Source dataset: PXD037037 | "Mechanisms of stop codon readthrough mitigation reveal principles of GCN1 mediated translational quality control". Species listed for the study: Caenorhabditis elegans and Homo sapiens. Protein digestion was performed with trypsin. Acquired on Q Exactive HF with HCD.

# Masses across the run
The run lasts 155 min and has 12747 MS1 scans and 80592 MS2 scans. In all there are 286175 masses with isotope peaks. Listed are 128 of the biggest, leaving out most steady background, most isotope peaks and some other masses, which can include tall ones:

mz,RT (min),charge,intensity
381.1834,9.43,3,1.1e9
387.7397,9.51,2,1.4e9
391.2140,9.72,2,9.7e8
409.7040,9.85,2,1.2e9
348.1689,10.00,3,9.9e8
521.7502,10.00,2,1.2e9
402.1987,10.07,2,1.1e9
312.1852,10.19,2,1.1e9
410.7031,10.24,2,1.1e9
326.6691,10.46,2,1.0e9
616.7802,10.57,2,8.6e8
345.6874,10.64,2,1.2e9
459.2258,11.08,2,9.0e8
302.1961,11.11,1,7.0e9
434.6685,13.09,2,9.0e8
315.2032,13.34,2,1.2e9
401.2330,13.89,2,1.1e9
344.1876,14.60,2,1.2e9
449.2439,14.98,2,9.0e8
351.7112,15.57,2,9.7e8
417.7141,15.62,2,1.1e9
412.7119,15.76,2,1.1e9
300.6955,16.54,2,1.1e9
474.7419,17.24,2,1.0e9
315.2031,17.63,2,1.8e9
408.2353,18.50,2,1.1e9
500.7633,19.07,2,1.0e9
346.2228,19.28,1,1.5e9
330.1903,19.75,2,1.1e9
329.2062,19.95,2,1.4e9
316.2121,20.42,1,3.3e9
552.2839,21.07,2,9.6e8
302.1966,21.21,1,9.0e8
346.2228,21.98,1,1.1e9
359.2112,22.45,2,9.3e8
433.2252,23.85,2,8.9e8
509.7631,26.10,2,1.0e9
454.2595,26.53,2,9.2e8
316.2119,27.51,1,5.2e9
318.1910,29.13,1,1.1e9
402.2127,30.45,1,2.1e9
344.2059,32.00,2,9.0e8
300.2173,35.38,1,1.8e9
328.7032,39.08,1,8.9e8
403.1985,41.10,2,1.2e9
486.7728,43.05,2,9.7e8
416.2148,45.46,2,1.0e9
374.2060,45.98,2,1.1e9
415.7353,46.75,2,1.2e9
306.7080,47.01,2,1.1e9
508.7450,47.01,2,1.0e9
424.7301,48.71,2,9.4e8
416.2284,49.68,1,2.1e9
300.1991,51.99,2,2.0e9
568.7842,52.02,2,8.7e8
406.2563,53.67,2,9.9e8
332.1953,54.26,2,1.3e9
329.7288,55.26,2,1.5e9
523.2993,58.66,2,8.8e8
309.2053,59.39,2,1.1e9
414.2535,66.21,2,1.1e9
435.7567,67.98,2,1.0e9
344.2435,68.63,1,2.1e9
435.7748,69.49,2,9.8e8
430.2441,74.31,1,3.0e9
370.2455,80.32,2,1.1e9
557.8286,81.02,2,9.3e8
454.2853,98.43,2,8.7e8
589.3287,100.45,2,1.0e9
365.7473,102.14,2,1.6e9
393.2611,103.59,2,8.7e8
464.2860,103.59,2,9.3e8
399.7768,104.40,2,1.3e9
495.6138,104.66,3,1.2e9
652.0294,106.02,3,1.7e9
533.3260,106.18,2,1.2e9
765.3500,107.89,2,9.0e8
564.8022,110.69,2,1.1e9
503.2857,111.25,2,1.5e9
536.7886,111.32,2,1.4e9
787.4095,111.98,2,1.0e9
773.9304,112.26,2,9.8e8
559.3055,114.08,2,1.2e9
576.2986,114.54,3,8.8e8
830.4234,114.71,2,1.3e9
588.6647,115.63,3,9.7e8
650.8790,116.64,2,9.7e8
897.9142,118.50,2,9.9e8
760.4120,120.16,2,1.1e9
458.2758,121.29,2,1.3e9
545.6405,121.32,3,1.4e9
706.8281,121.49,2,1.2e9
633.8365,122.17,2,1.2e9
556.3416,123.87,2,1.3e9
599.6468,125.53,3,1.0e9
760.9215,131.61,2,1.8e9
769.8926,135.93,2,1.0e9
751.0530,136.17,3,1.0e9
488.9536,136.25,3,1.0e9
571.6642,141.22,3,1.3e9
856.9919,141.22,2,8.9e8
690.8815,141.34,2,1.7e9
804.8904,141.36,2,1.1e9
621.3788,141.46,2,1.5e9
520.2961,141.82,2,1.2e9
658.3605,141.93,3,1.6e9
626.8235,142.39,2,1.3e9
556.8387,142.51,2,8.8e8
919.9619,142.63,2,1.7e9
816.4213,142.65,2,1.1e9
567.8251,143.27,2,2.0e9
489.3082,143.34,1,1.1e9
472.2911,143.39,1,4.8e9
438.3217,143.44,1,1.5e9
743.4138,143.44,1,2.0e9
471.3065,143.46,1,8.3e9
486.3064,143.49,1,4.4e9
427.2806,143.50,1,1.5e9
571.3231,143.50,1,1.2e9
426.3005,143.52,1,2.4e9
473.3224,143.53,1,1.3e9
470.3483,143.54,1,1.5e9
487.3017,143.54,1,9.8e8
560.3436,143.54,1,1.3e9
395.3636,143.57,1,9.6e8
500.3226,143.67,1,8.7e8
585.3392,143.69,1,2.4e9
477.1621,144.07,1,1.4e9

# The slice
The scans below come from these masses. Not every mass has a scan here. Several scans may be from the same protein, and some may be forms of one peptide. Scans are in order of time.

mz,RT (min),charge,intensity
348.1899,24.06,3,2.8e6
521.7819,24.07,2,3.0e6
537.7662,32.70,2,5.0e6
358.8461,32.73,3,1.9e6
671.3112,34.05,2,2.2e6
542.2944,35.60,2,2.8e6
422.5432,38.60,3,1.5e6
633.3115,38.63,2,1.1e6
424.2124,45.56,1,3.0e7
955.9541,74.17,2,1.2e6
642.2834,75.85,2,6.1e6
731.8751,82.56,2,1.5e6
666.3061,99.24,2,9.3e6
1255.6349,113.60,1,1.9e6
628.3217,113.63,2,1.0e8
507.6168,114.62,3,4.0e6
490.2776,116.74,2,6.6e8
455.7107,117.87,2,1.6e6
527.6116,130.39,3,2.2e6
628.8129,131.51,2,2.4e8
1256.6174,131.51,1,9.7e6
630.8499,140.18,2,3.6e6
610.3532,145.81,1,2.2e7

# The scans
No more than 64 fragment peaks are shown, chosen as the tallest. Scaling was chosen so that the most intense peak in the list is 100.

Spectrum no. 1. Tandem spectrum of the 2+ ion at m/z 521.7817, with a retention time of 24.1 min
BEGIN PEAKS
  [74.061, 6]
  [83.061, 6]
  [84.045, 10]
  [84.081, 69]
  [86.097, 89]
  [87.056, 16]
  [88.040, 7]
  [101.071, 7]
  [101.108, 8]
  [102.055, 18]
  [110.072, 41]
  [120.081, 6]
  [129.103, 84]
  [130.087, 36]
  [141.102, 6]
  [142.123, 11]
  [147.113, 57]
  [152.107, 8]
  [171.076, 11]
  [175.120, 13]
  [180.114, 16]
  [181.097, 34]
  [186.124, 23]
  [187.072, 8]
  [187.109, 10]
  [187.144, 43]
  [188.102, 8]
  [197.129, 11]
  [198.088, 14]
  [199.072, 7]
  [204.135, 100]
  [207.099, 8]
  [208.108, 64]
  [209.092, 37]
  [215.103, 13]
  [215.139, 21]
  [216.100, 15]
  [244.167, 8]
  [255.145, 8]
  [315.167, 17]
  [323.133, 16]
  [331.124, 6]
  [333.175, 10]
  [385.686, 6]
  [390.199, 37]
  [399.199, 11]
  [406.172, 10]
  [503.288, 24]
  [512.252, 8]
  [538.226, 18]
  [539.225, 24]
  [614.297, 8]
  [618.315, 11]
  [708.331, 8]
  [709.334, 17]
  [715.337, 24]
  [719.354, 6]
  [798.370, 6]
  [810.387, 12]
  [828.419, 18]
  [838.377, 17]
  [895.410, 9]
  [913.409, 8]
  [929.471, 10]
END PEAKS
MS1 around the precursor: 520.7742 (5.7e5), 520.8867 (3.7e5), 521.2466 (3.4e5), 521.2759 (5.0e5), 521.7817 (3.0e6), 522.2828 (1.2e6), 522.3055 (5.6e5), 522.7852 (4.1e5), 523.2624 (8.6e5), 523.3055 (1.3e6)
Proposed peptides:
  LTLTNTHDK, 0.90
  LTITNTHDK, 0.05
These differ only by I and L, which have the same mass.
What each peak is for the leading candidate: immonium T at 74.061, immonium K-NH3 at 84.081, immonium L/I at 86.097, immonium N at 87.056, immonium D at 88.040, immonium K at 101.108, immonium H at 110.072, y(1)-H2O+ at 129.103, y(1)-NH3+ at 130.087, y(1)+ at 147.113, a(2)+ at 187.144, b(2)-H2O+ at 197.129, b(2)+ at 215.139, y(3)+ at 399.199, y(6)+ at 715.337, y(7)+ at 828.419, y(8)+ at 929.471

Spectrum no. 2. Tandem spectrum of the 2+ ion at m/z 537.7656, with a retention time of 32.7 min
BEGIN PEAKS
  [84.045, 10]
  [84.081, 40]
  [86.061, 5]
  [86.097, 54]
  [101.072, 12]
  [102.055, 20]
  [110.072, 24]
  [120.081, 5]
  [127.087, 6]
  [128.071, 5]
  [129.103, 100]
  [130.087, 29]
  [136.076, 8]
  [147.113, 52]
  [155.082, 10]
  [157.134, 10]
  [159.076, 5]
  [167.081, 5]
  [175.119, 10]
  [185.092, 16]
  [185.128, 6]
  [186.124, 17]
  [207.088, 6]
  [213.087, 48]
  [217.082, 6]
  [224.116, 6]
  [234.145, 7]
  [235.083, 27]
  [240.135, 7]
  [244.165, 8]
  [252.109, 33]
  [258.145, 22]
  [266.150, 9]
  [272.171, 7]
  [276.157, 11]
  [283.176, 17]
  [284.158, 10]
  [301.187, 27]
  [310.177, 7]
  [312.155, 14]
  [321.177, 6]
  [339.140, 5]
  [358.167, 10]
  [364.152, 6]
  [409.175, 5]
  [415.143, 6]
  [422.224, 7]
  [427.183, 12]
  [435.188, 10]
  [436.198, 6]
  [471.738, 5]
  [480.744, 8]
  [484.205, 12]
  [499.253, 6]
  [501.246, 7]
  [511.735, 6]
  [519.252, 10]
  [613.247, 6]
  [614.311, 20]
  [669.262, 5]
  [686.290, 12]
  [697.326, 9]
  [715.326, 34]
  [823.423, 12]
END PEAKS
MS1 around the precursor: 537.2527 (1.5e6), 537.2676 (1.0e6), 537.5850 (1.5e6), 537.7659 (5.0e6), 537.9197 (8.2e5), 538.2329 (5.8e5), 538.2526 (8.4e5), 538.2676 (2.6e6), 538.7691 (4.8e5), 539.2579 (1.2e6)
Proposed peptides:
  NHSFEAIEK, 0.99
What each peak is: immonium E-H2O at 84.045, immonium K-NH3 at 84.081, immonium L/I at 86.097, immonium E at 102.055, immonium H at 110.072, immonium F at 120.081, y(1)-H2O+ at 129.103, y(1)-NH3+ at 130.087, y(1)+ at 147.113, a(2)+ at 224.116, b(2)-NH3+ at 235.083, b(2)+ at 252.109, y(2)-H2O+ at 258.145, y(2)+ at 276.157, b(3)+ at 339.140, internal-SFE at 364.152, internal-SFEA at 435.188, y(8)-H2O++ at 471.738, y(8)++ at 480.744, b(6)-NH3+ at 669.262, b(6)+ at 686.290, y(7)+ at 823.423

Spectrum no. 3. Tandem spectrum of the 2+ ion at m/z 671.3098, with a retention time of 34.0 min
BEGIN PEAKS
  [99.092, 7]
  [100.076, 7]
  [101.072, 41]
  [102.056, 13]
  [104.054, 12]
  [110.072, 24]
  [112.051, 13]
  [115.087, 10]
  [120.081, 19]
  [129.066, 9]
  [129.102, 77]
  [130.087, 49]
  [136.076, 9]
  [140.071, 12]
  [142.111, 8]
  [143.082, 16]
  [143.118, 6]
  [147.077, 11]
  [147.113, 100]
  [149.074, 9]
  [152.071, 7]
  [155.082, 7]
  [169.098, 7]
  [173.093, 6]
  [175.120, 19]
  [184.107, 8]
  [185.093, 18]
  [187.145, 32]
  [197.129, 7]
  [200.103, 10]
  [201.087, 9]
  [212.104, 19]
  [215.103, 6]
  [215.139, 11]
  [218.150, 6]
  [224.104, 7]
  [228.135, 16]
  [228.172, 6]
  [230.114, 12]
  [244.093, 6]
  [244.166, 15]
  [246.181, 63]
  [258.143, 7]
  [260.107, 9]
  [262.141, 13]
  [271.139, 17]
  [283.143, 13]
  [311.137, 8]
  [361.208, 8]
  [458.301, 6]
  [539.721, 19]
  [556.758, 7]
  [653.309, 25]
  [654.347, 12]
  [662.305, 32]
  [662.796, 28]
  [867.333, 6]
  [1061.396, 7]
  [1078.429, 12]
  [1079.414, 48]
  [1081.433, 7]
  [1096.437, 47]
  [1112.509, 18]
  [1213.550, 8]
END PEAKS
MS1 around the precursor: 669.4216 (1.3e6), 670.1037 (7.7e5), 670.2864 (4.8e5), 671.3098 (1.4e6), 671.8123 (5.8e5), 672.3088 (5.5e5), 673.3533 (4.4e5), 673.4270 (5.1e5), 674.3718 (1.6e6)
Proposed peptides: not identified

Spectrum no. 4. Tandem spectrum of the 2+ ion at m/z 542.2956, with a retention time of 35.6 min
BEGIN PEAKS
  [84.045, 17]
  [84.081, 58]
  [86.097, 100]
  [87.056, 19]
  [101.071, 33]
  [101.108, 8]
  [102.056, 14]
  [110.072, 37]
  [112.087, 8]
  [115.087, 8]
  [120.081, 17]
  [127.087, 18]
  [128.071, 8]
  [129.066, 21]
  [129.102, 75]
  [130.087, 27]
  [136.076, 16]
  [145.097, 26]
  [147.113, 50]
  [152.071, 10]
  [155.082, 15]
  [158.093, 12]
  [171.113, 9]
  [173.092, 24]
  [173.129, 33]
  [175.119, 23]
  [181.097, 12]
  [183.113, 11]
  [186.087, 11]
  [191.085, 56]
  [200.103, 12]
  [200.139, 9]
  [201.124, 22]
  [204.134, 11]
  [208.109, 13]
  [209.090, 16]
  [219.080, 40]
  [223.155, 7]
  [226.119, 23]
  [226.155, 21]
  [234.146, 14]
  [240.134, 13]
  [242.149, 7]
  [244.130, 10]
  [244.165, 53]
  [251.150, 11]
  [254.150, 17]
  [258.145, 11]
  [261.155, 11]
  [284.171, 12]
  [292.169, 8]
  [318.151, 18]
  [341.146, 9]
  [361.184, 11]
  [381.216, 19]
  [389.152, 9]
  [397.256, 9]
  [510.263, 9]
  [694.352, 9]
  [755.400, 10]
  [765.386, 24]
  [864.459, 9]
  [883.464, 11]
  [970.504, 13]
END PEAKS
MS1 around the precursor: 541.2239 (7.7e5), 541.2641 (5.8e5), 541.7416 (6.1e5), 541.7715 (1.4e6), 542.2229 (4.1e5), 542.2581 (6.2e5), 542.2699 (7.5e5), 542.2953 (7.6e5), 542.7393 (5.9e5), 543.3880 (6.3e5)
Proposed peptides:
  ISGAGSVDLHK, 0.99
What each peak is: immonium K-NH3 at 84.081, immonium L/I at 86.097, immonium K at 101.108, immonium H at 110.072, y(1)-H2O+ at 129.102, y(1)-NH3+ at 130.087, y(1)+ at 147.113, a(2)+ at 173.129, b(2)-H2O+ at 183.113, internal-GAG at 186.087, b(2)+ at 201.124, internal-GSV-H2O at 226.119, b(3)-H2O+ at 240.134, internal-GSV at 244.130, b(3)+ at 258.145, y(2)+ at 284.171, y(3)+ at 397.256, y(7)+ at 755.400, y(9)+ at 883.464, y(10)+ at 970.504
Likely also present: M[Oxidation]AVANAQFSK (2+), giving b(2)+ at 219.080, y(2)+ at 234.146, b(3)+ at 318.151, y(3)+ at 381.216, y(6)+ at 694.352, y(7)+ at 765.386, y(8)+ at 864.459

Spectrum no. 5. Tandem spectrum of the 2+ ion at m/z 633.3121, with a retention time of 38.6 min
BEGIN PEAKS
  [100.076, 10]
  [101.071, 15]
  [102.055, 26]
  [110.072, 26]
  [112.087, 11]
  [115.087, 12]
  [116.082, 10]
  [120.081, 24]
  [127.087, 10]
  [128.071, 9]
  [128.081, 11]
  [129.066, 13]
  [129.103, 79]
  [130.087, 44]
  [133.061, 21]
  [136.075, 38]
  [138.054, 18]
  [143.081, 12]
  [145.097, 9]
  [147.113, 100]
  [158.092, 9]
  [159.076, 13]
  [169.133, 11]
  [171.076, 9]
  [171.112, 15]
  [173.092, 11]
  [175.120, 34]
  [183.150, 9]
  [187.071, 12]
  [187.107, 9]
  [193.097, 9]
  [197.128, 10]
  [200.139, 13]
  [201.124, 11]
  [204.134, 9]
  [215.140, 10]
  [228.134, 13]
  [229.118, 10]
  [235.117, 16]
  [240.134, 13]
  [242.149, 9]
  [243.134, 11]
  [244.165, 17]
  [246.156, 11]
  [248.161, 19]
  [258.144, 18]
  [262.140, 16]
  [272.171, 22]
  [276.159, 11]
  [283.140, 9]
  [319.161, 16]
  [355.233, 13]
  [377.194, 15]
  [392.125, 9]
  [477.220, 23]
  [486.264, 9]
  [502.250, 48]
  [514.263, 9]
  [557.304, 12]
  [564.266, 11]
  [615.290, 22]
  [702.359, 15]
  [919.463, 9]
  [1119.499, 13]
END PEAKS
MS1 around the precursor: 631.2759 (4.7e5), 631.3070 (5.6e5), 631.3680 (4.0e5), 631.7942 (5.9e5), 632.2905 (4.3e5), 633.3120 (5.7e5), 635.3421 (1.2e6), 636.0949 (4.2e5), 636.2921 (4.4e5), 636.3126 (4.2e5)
Proposed peptides:
  GYRIPDSSAGDK, 0.90
What each peak is: immonium R-NH3 at 112.087, y(1)-H2O+ at 129.103, y(1)-NH3+ at 130.087, immonium Y at 136.075, y(1)+ at 147.113, a(2)+ at 193.097, y(2)+ at 262.140, y(3)+ at 319.161, b(3)+ at 377.194, y(10)-H2O++ at 514.263, y(6)+ at 564.266, b(6)+ at 702.359, b(11)+ at 1119.499

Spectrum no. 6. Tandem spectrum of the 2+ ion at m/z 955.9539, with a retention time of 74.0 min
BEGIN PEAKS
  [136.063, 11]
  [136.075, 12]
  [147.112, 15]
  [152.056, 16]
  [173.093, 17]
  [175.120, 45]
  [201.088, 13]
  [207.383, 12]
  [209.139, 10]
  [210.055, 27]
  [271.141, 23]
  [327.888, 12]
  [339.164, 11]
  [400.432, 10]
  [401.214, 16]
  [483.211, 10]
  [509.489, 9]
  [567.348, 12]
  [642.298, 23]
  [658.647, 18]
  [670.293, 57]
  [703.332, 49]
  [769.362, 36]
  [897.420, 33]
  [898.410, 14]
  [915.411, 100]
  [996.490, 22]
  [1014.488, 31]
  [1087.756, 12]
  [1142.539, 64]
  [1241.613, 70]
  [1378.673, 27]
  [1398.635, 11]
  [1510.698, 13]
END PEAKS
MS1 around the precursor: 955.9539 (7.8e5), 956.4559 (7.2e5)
Proposed peptides:
  AEFNAHVQVPDSNTPER, 0.99
What each peak is: a(2)+ at 173.093, y(1)+ at 175.120, b(2)+ at 201.088, y(3)+ at 401.214, a(6)+ at 642.298, b(6)+ at 670.293, y(6)+ at 703.332, b(7)+ at 769.362, b(8)+ at 897.420, y(8)+ at 915.411, b(9)+ at 996.490, y(9)+ at 1014.488, y(10)+ at 1142.539, y(11)+ at 1241.613, y(12)+ at 1378.673, b(14)+ at 1510.698

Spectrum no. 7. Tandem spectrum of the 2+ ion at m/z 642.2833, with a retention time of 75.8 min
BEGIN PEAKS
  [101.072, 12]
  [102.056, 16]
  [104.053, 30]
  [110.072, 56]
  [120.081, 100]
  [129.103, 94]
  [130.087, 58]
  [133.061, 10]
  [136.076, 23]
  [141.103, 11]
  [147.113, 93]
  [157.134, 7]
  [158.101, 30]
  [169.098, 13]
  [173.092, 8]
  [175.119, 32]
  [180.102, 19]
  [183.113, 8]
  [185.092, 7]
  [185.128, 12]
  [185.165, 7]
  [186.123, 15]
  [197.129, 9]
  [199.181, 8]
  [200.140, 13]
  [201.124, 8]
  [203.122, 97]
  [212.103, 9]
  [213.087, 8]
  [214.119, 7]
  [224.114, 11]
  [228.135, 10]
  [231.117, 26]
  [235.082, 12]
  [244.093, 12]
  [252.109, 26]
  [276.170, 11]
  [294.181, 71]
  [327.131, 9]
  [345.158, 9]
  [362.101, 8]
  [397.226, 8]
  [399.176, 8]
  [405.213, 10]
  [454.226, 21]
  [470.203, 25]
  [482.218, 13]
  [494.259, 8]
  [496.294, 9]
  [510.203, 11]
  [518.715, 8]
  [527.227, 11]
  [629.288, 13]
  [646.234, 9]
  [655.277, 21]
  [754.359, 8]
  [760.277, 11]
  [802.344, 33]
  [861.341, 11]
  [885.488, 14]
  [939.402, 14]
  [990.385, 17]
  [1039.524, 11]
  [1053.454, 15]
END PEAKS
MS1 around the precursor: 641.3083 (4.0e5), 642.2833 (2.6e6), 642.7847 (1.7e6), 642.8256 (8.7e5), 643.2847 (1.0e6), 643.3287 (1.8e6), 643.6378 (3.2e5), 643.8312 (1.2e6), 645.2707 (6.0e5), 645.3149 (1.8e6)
Proposed peptides: unknown

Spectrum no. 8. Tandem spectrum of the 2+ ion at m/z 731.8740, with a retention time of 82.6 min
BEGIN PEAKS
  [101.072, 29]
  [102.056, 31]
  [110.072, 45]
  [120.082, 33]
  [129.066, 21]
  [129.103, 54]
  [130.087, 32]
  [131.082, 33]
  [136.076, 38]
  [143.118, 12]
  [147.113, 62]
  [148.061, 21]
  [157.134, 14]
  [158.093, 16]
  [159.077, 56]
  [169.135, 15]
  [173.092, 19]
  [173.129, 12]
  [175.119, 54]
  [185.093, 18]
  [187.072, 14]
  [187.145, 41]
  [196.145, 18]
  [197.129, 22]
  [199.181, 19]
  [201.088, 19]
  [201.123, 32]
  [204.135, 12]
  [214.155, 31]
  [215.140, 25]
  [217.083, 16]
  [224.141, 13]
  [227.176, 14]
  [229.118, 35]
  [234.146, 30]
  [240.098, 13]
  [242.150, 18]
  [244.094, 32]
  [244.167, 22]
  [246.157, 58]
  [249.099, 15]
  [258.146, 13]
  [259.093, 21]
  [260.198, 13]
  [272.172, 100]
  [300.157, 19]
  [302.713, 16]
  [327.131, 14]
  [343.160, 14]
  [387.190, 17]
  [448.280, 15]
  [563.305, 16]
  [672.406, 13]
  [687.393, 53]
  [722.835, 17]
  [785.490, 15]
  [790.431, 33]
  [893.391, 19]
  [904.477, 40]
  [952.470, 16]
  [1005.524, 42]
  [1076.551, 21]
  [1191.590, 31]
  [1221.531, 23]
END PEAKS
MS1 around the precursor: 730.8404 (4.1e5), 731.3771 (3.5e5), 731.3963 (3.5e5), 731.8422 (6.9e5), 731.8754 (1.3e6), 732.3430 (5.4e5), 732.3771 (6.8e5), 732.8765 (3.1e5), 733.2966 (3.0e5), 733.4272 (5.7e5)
Proposed peptides:
  SAIDATNGGLDTLSK, 0.99
What each peak is: y(1)-H2O+ at 129.103, y(1)-NH3+ at 130.087, a(2)+ at 131.082, y(1)+ at 147.113, b(2)+ at 159.077, y(2)+ at 234.146, a(3)+ at 244.167, internal-AID at 300.157, internal-GGLD at 343.160, b(4)+ at 387.190, y(4)+ at 448.280, y(5)+ at 563.305, y(8)+ at 790.431, y(9)+ at 904.477, y(10)+ at 1005.524, y(12)+ at 1191.590

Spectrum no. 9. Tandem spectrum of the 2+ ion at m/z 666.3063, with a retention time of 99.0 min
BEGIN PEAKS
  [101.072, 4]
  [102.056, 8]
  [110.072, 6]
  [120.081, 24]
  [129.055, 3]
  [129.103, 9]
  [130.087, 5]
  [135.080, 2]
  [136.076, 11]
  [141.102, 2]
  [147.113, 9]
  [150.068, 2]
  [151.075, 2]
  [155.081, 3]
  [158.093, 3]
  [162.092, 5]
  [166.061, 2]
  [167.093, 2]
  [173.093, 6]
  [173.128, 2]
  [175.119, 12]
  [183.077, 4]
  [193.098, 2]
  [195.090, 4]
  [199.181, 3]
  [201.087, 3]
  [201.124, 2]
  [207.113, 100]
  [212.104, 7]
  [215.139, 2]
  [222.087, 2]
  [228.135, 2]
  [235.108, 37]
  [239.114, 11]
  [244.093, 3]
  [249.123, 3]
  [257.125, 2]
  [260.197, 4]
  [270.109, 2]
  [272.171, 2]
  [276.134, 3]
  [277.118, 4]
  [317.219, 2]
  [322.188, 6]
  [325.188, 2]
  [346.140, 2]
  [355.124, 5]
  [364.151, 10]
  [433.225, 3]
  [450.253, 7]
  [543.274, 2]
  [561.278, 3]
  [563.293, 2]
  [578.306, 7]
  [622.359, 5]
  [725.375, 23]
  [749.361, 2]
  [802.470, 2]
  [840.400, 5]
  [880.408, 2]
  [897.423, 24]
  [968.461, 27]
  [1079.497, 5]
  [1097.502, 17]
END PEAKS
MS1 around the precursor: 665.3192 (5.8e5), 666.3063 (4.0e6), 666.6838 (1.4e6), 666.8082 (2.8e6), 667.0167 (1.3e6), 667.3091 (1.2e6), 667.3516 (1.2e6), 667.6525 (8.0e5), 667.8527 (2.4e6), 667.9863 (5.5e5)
Proposed peptides:
  SFEAGDFQQFR, 0.99
What each peak is: immonium Q at 101.072, immonium E at 102.056, immonium F at 120.081, y(1)-NH3+ at 158.093, internal-EA-CO at 173.093, y(1)+ at 175.119, internal-EA-H2O at 183.077, internal-EA at 201.087, a(2)+ at 207.113, b(2)+ at 235.108, internal-AGD at 244.093, internal-FE-CO at 249.123, internal-QQ at 257.125, internal-FQ at 276.134, internal-FE at 277.118, y(2)+ at 322.188, b(3)-H2O+ at 346.140, b(3)+ at 364.151, y(3)-NH3+ at 433.225, y(4)-NH3+ at 561.278, y(4)+ at 578.306, y(5)+ at 725.375, y(6)+ at 840.400, y(7)+ at 897.423, y(8)+ at 968.461, y(9)-H2O+ at 1079.497, y(9)+ at 1097.502

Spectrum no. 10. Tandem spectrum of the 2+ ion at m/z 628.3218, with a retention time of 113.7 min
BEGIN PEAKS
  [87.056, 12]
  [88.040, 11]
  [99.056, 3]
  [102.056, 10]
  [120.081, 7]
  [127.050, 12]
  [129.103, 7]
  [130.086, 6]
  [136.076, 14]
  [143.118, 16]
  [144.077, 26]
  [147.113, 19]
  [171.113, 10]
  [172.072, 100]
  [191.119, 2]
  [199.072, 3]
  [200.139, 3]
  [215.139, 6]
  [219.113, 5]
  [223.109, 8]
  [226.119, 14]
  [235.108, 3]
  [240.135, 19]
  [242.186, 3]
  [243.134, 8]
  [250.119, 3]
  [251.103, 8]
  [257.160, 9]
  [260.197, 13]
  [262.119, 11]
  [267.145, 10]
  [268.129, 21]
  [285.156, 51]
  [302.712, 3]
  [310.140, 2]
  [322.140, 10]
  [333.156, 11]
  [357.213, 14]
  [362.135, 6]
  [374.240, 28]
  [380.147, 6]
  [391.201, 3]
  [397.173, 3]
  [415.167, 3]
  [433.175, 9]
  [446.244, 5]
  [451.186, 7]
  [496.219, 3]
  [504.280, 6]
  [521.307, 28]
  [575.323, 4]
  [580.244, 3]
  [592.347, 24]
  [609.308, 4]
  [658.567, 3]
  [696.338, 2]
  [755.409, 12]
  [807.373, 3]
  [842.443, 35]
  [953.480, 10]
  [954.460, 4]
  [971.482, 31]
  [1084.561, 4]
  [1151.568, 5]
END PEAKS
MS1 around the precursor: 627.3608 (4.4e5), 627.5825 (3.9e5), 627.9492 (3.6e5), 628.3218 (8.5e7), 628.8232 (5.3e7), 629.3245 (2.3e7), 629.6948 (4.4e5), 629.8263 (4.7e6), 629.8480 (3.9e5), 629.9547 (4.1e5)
Proposed peptides:
  NGLESYAFNLK, 0.99
What each peak is: a(1)+ at 87.056, immonium E at 102.056, immonium F at 120.081, y(1)-H2O+ at 129.103, y(1)-NH3+ at 130.086, immonium Y at 136.076, internal-GL-CO at 143.118, a(2)+ at 144.077, y(1)+ at 147.113, internal-GL at 171.113, b(2)+ at 172.072, internal-AF-CO at 191.119, internal-LE-CO at 215.139, internal-AF at 219.113, internal-SY-CO at 223.109, internal-YA at 235.108, y(2)-H2O+ at 242.186, internal-LE at 243.134, internal-SY at 251.103, a(3)+ at 257.160, y(2)+ at 260.197, internal-FN at 262.119, b(3)-H2O+ at 267.145, b(3)-NH3+ at 268.129, b(3)+ at 285.156, internal-SYA at 322.140, internal-AFN at 333.156, y(3)-NH3+ at 357.213, internal-ESY-H2O at 362.135, y(3)+ at 374.240, internal-ESY at 380.147, b(4)-NH3+ at 397.173, internal-YAFN at 496.219, y(4)-NH3+ at 504.280, y(4)+ at 521.307, y(5)-NH3+ at 575.323, y(5)+ at 592.347, y(6)+ at 755.409, y(7)+ at 842.443, y(8)-H2O+ at 953.480, y(8)-NH3+ at 954.460, y(8)+ at 971.482, y(9)+ at 1084.561

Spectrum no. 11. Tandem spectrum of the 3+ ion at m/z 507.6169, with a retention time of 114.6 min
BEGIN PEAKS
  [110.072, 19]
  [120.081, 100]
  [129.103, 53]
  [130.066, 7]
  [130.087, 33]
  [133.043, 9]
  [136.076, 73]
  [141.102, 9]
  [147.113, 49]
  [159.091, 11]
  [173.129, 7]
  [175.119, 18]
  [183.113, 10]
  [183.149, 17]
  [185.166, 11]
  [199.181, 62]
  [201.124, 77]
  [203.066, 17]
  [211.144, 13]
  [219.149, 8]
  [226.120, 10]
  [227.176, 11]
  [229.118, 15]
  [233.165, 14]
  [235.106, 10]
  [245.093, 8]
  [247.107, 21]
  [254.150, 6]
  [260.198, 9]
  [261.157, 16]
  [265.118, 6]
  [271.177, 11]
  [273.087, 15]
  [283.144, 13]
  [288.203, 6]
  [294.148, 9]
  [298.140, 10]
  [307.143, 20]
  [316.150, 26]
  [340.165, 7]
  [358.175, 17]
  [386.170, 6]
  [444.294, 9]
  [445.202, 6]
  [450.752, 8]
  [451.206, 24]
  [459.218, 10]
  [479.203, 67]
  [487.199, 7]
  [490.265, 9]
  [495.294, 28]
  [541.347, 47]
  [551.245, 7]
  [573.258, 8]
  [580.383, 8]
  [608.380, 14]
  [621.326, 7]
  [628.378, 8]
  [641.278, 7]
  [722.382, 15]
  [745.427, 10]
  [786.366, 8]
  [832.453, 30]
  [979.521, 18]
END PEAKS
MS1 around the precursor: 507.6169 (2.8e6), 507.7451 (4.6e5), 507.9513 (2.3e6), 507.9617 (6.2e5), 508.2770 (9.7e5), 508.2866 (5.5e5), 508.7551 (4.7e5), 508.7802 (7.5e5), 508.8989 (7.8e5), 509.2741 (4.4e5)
Proposed peptides:
  LLSDLFSGK[Carbamidomethyl]ELNK, 0.70
What each peak is: immonium F at 120.081, y(1)-H2O+ at 129.103, y(1)-NH3+ at 130.087, y(1)+ at 147.113, a(2)+ at 199.181, b(2)+ at 227.176, y(2)+ at 261.157, internal-LSD-H2O at 298.140, internal-LSD at 316.150, internal-SGK[Carbamidomethyl]E at 459.218, y(8)++ at 490.265, y(6)+ at 745.427, y(7)+ at 832.453, y(8)+ at 979.521

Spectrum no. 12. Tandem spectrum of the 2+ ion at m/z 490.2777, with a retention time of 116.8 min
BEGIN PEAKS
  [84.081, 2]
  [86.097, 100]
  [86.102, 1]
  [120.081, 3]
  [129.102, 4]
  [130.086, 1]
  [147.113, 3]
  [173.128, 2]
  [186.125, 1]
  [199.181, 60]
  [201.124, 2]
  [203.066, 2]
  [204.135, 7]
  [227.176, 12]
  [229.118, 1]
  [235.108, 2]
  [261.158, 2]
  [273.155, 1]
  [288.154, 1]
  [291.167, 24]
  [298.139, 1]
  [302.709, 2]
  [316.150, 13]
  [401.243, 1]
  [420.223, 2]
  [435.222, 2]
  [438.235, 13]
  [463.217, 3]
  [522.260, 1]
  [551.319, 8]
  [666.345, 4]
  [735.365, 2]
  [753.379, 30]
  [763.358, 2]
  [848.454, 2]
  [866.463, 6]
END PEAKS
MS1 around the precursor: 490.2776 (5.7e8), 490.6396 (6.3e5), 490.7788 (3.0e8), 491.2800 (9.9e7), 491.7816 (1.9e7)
Proposed peptides:
  LLSDLFSGK, 0.99
What each peak is: immonium K-NH3 at 84.081, immonium L/I at 86.097, immonium F at 120.081, y(1)-H2O+ at 129.102, y(1)-NH3+ at 130.086, y(1)+ at 147.113, internal-LS-CO at 173.128, y(2)-H2O+ at 186.125, a(2)+ at 199.181, internal-LS at 201.124, internal-SD at 203.066, y(2)+ at 204.135, b(2)+ at 227.176, internal-DL at 229.118, internal-FS at 235.108, internal-LF at 261.158, y(3)-H2O+ at 273.155, y(3)+ at 291.167, internal-LSD-H2O at 298.139, internal-LSD at 316.150, y(4)-H2O+ at 420.223, y(4)+ at 438.235, internal-SDLF at 463.217, y(5)+ at 551.319, y(6)+ at 666.345, y(7)-H2O+ at 735.365, y(7)+ at 753.379, y(8)-H2O+ at 848.454, y(8)+ at 866.463

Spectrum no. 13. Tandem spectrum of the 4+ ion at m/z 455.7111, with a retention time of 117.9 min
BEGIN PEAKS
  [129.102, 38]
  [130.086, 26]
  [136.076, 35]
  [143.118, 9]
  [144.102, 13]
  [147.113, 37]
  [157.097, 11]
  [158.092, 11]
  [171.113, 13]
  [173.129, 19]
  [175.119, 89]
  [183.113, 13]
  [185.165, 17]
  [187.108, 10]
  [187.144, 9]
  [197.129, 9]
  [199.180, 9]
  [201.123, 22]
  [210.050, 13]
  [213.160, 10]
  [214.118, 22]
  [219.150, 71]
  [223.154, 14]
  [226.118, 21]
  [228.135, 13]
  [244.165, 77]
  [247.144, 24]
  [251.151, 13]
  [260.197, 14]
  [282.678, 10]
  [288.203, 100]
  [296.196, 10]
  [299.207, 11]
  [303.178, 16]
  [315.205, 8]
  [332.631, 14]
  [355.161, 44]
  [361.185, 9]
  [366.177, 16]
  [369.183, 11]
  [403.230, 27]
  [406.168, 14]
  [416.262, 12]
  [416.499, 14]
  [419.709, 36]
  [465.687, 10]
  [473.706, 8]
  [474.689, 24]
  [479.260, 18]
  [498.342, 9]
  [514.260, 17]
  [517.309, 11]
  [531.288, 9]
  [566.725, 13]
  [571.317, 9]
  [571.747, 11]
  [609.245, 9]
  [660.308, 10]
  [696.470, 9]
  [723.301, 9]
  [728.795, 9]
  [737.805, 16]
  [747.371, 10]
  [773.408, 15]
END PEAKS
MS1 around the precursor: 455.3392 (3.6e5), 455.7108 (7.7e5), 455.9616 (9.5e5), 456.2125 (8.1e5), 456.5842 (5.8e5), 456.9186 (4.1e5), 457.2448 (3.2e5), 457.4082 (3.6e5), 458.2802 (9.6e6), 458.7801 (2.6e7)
Proposed peptides:
  VFVGGLPSDYSEQDLR plus a calcium ion in place of two protons (+37.947 Da), site not determined, 0.40
What each peak is: immonium Y at 136.076, y(1)-NH3+ at 158.092, y(1)+ at 175.119, internal-VGG at 214.118, a(2)+ at 219.150, internal-GGL at 228.135, b(2)+ at 247.144, y(2)+ at 288.203, internal-FVGG at 361.185, b(4)+ at 403.230, y(7)-H2O++ at 465.687, y(7)++ at 474.689, y(4)-NH3+ at 514.260, y(4)+ at 531.288, y(13)-H2O++ at 728.795, y(13)++ at 737.805

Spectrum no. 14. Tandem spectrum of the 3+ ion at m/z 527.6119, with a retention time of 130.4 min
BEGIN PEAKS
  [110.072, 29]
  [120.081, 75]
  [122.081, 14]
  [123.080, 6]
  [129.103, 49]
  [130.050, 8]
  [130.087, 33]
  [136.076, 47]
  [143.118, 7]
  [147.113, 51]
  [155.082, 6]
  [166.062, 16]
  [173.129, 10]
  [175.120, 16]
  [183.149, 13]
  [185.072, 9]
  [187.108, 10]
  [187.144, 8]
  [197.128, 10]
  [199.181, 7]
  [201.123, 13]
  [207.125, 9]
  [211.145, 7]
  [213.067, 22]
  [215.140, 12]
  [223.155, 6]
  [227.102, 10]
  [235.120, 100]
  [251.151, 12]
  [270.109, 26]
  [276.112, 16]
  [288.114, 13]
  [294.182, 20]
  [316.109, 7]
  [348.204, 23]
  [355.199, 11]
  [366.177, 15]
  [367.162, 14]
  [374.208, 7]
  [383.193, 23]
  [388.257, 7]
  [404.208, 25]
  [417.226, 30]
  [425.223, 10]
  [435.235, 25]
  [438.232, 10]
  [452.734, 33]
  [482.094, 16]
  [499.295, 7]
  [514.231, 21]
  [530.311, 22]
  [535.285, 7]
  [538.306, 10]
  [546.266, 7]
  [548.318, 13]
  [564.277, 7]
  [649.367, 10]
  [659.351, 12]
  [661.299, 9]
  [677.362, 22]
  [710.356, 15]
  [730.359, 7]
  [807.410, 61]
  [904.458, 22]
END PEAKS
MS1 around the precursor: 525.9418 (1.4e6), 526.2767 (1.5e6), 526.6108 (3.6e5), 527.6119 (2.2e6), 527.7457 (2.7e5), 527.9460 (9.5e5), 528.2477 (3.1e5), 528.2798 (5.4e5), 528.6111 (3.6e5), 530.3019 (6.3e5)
Proposed peptides:
  PHISIEPPGDLMFK, 0.99
What each peak is: immonium H at 110.072, immonium F at 120.081, y(1)-H2O+ at 129.103, y(1)-NH3+ at 130.087, y(1)+ at 147.113, internal-PG at 155.082, internal-IS-CO at 173.129, internal-IS at 201.123, a(2)+ at 207.125, internal-HI-CO at 223.155, internal-EP at 227.102, b(2)+ at 235.120, internal-HI at 251.151, internal-PGD at 270.109, y(2)+ at 294.182, b(3)+ at 348.204, internal-PPGD at 367.162, internal-PGDL at 383.193, y(7)++ at 404.208, b(4)-H2O+ at 417.226, y(3)+ at 425.223, b(4)+ at 435.235, y(8)++ at 452.734, internal-PGDLM at 514.231, b(5)-H2O+ at 530.311, y(4)+ at 538.306, b(5)+ at 548.318, a(6)+ at 649.367, b(6)-H2O+ at 659.351, internal-PGDLMF at 661.299, b(6)+ at 677.362, y(6)+ at 710.356, y(7)+ at 807.410, y(8)+ at 904.458

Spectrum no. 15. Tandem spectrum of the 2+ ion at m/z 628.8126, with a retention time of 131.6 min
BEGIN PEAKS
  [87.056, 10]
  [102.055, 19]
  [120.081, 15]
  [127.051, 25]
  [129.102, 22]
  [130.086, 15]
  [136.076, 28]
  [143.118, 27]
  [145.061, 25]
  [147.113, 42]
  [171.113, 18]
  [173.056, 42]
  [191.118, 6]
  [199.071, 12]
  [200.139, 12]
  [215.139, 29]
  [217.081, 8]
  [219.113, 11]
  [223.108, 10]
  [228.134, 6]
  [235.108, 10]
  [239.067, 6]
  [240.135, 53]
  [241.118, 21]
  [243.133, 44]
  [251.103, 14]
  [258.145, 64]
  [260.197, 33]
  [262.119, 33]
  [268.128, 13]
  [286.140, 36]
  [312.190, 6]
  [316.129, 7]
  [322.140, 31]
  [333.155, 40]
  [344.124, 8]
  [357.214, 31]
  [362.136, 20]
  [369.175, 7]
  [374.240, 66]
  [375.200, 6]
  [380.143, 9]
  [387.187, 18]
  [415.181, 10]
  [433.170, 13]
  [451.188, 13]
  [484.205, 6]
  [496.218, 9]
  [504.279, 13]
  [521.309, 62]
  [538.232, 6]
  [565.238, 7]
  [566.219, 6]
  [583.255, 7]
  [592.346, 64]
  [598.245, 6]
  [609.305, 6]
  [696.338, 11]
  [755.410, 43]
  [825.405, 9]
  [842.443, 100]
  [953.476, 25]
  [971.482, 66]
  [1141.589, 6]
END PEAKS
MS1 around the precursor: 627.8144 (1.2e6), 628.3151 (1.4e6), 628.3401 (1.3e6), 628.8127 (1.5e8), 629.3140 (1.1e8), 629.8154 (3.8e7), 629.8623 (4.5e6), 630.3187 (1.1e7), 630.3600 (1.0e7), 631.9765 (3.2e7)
Compared with scan 10, the neutral mass is about 0.98 Da heavier. Shared peaks include scan 10's y(1)+, y(2)+, y(3)+, y(4)+, y(5)+, y(6)+, y(7)+ and y(8)+. Shifted by that mass: that scan's b(2)+ to 173.056, b(3)+ to 286.140.
Proposed peptides:
  N[Deamidated]GLESYAFNLK, 0.99
What each peak is: immonium N at 87.056, immonium E at 102.055, immonium F at 120.081, y(1)-H2O+ at 129.102, y(1)-NH3+ at 130.086, immonium Y at 136.076, internal-GL-CO at 143.118, a(2)+ at 145.061, y(1)+ at 147.113, internal-GL at 171.113, b(2)+ at 173.056, internal-AF-CO at 191.118, internal-ES-H2O at 199.071, internal-NL-CO at 200.139, internal-LE-CO at 215.139, internal-ES at 217.081, internal-AF at 219.113, internal-SY-CO at 223.108, internal-NL at 228.134, internal-YA at 235.108, internal-LE at 243.133, internal-SY at 251.103, a(3)+ at 258.145, y(2)+ at 260.197, internal-FN at 262.119, b(3)-H2O+ at 268.128, b(3)+ at 286.140, internal-SYA at 322.140, internal-AFN at 333.155, y(3)-NH3+ at 357.214, internal-ESY-H2O at 362.136, y(3)+ at 374.240, internal-FNL at 375.200, internal-ESY at 380.143, a(4)+ at 387.187, b(4)+ at 415.181, b(5)-H2O+ at 484.205, internal-YAFN at 496.218, y(4)-NH3+ at 504.279, y(4)+ at 521.309, y(5)+ at 592.346, y(6)+ at 755.410, y(7)+ at 842.443, y(8)-H2O+ at 953.476, y(8)+ at 971.482, y(10)+ at 1141.589

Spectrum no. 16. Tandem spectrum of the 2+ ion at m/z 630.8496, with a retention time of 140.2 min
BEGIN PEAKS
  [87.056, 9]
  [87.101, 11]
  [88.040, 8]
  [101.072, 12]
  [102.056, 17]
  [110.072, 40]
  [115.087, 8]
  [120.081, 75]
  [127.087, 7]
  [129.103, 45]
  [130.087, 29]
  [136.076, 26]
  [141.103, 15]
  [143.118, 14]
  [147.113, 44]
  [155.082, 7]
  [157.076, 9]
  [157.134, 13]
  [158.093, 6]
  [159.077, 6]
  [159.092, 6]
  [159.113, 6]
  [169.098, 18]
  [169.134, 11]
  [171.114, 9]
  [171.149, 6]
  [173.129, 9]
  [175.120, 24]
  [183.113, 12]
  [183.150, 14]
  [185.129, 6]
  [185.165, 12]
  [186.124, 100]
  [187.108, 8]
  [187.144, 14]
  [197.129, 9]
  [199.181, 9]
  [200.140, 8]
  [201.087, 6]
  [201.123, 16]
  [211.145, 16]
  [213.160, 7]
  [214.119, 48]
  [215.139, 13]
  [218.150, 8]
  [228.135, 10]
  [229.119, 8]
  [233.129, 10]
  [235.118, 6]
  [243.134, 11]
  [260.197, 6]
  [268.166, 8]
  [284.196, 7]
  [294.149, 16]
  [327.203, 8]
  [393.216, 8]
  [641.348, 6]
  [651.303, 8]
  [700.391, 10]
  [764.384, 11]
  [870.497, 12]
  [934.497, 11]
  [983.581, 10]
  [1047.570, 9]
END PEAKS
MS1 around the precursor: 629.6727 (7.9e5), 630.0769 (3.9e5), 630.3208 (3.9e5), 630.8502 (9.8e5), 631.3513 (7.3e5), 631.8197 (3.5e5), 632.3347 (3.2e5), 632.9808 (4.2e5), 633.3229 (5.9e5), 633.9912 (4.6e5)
Proposed peptides:
  NVLGIIEEVM[Oxidation]K, 0.99
What each peak is: a(1)+ at 87.056, immonium E at 102.056, y(1)-H2O+ at 129.103, y(1)-NH3+ at 130.087, y(1)+ at 147.113, a(2)+ at 186.124, b(2)+ at 214.119, internal-LGI at 284.196, y(2)+ at 294.149, b(3)+ at 327.203, y(3)+ at 393.216, y(5)+ at 651.303, y(6)-CH4SO+ at 700.391, y(6)+ at 764.384, y(8)-CH4SO+ at 870.497, y(8)+ at 934.497, y(9)-CH4SO+ at 983.581, y(9)+ at 1047.570

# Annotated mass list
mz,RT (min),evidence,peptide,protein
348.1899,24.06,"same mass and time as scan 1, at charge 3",LTLTNTHDK,Major sperm protein (O76719)
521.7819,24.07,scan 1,LTLTNTHDK,Major sperm protein (O76719)
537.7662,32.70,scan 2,NHSFEAIEK,CCHC-type domain-containing protein (P91223)
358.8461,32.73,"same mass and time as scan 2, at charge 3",NHSFEAIEK,CCHC-type domain-containing protein (P91223)
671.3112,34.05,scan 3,unassigned,-
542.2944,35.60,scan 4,ISGAGSVDLHK,Domain of unknown function WSN domain-containing protein (U4PFG4)
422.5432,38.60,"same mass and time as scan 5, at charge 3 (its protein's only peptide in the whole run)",GYRIPDSSAGDK,"Protein PET100 homolog, mitochondrial (Q9NAA4) (rests on one peptide)"
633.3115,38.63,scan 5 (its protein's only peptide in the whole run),GYRIPDSSAGDK,"Protein PET100 homolog, mitochondrial (Q9NAA4) (rests on one peptide)"
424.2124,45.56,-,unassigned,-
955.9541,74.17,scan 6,AEFNAHVQVPDSNTPER,hrpk-1
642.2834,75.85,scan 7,unassigned,-
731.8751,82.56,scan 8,SAIDATNGGLDTLSK,Domain of unknown function WSN domain-containing protein (U4PFG4)
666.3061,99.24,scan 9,SFEAGDFQQFR,hrpk-1
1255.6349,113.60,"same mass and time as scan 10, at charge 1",NGLESYAFNLK,hsp-1
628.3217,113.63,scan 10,NGLESYAFNLK,hsp-1
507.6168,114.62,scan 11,LLSDLFSGK[Carbamidomethyl]ELNK (uncertain),"hsp-1, if the peptide is right"
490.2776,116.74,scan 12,LLSDLFSGK,hsp-1
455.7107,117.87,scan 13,VFVGGLPSDYSEQDLR with a calcium ion in place of two protons (+37.947 Da) (unlocalised) (only a guess),"sqd-1, if the peptide is right"
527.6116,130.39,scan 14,PHISIEPPGDLMFK,Major sperm protein (O76719)
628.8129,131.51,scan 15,N[Deamidated]GLESYAFNLK,hsp-1
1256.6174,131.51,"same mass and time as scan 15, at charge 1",N[Deamidated]GLESYAFNLK,hsp-1
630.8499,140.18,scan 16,NVLGIIEEVM[Oxidation]K,hrpk-1
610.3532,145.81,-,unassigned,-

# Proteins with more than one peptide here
- Scans 1 and 14: 2 peptides of Major sperm protein (CELE_F36H12.3, O76719). These scans cover residues 225-238 and 247-255 of its 335 residues.
- Scans 4 and 8: 2 peptides of Domain of unknown function WSN domain-containing protein (CELE_M70.1, U4PFG4). These scans cover residues 153-163 and 238-252 of its 941 residues.
- Scans 6, 9 and 16: 3 peptides of Heterogeneous nuclear ribonucleoprotein K homolog (hrpk-1, P91277). These scans cover residues 77-93, 181-191 and 265-275 of its 397 residues.
- Scans 10, 12 and 15: 2 peptides of Heat shock protein hsp-1 (hsp-1, P09446). These scans cover residues 350-358 and 541-551 of its 640 residues. Scan 11 may belong here too.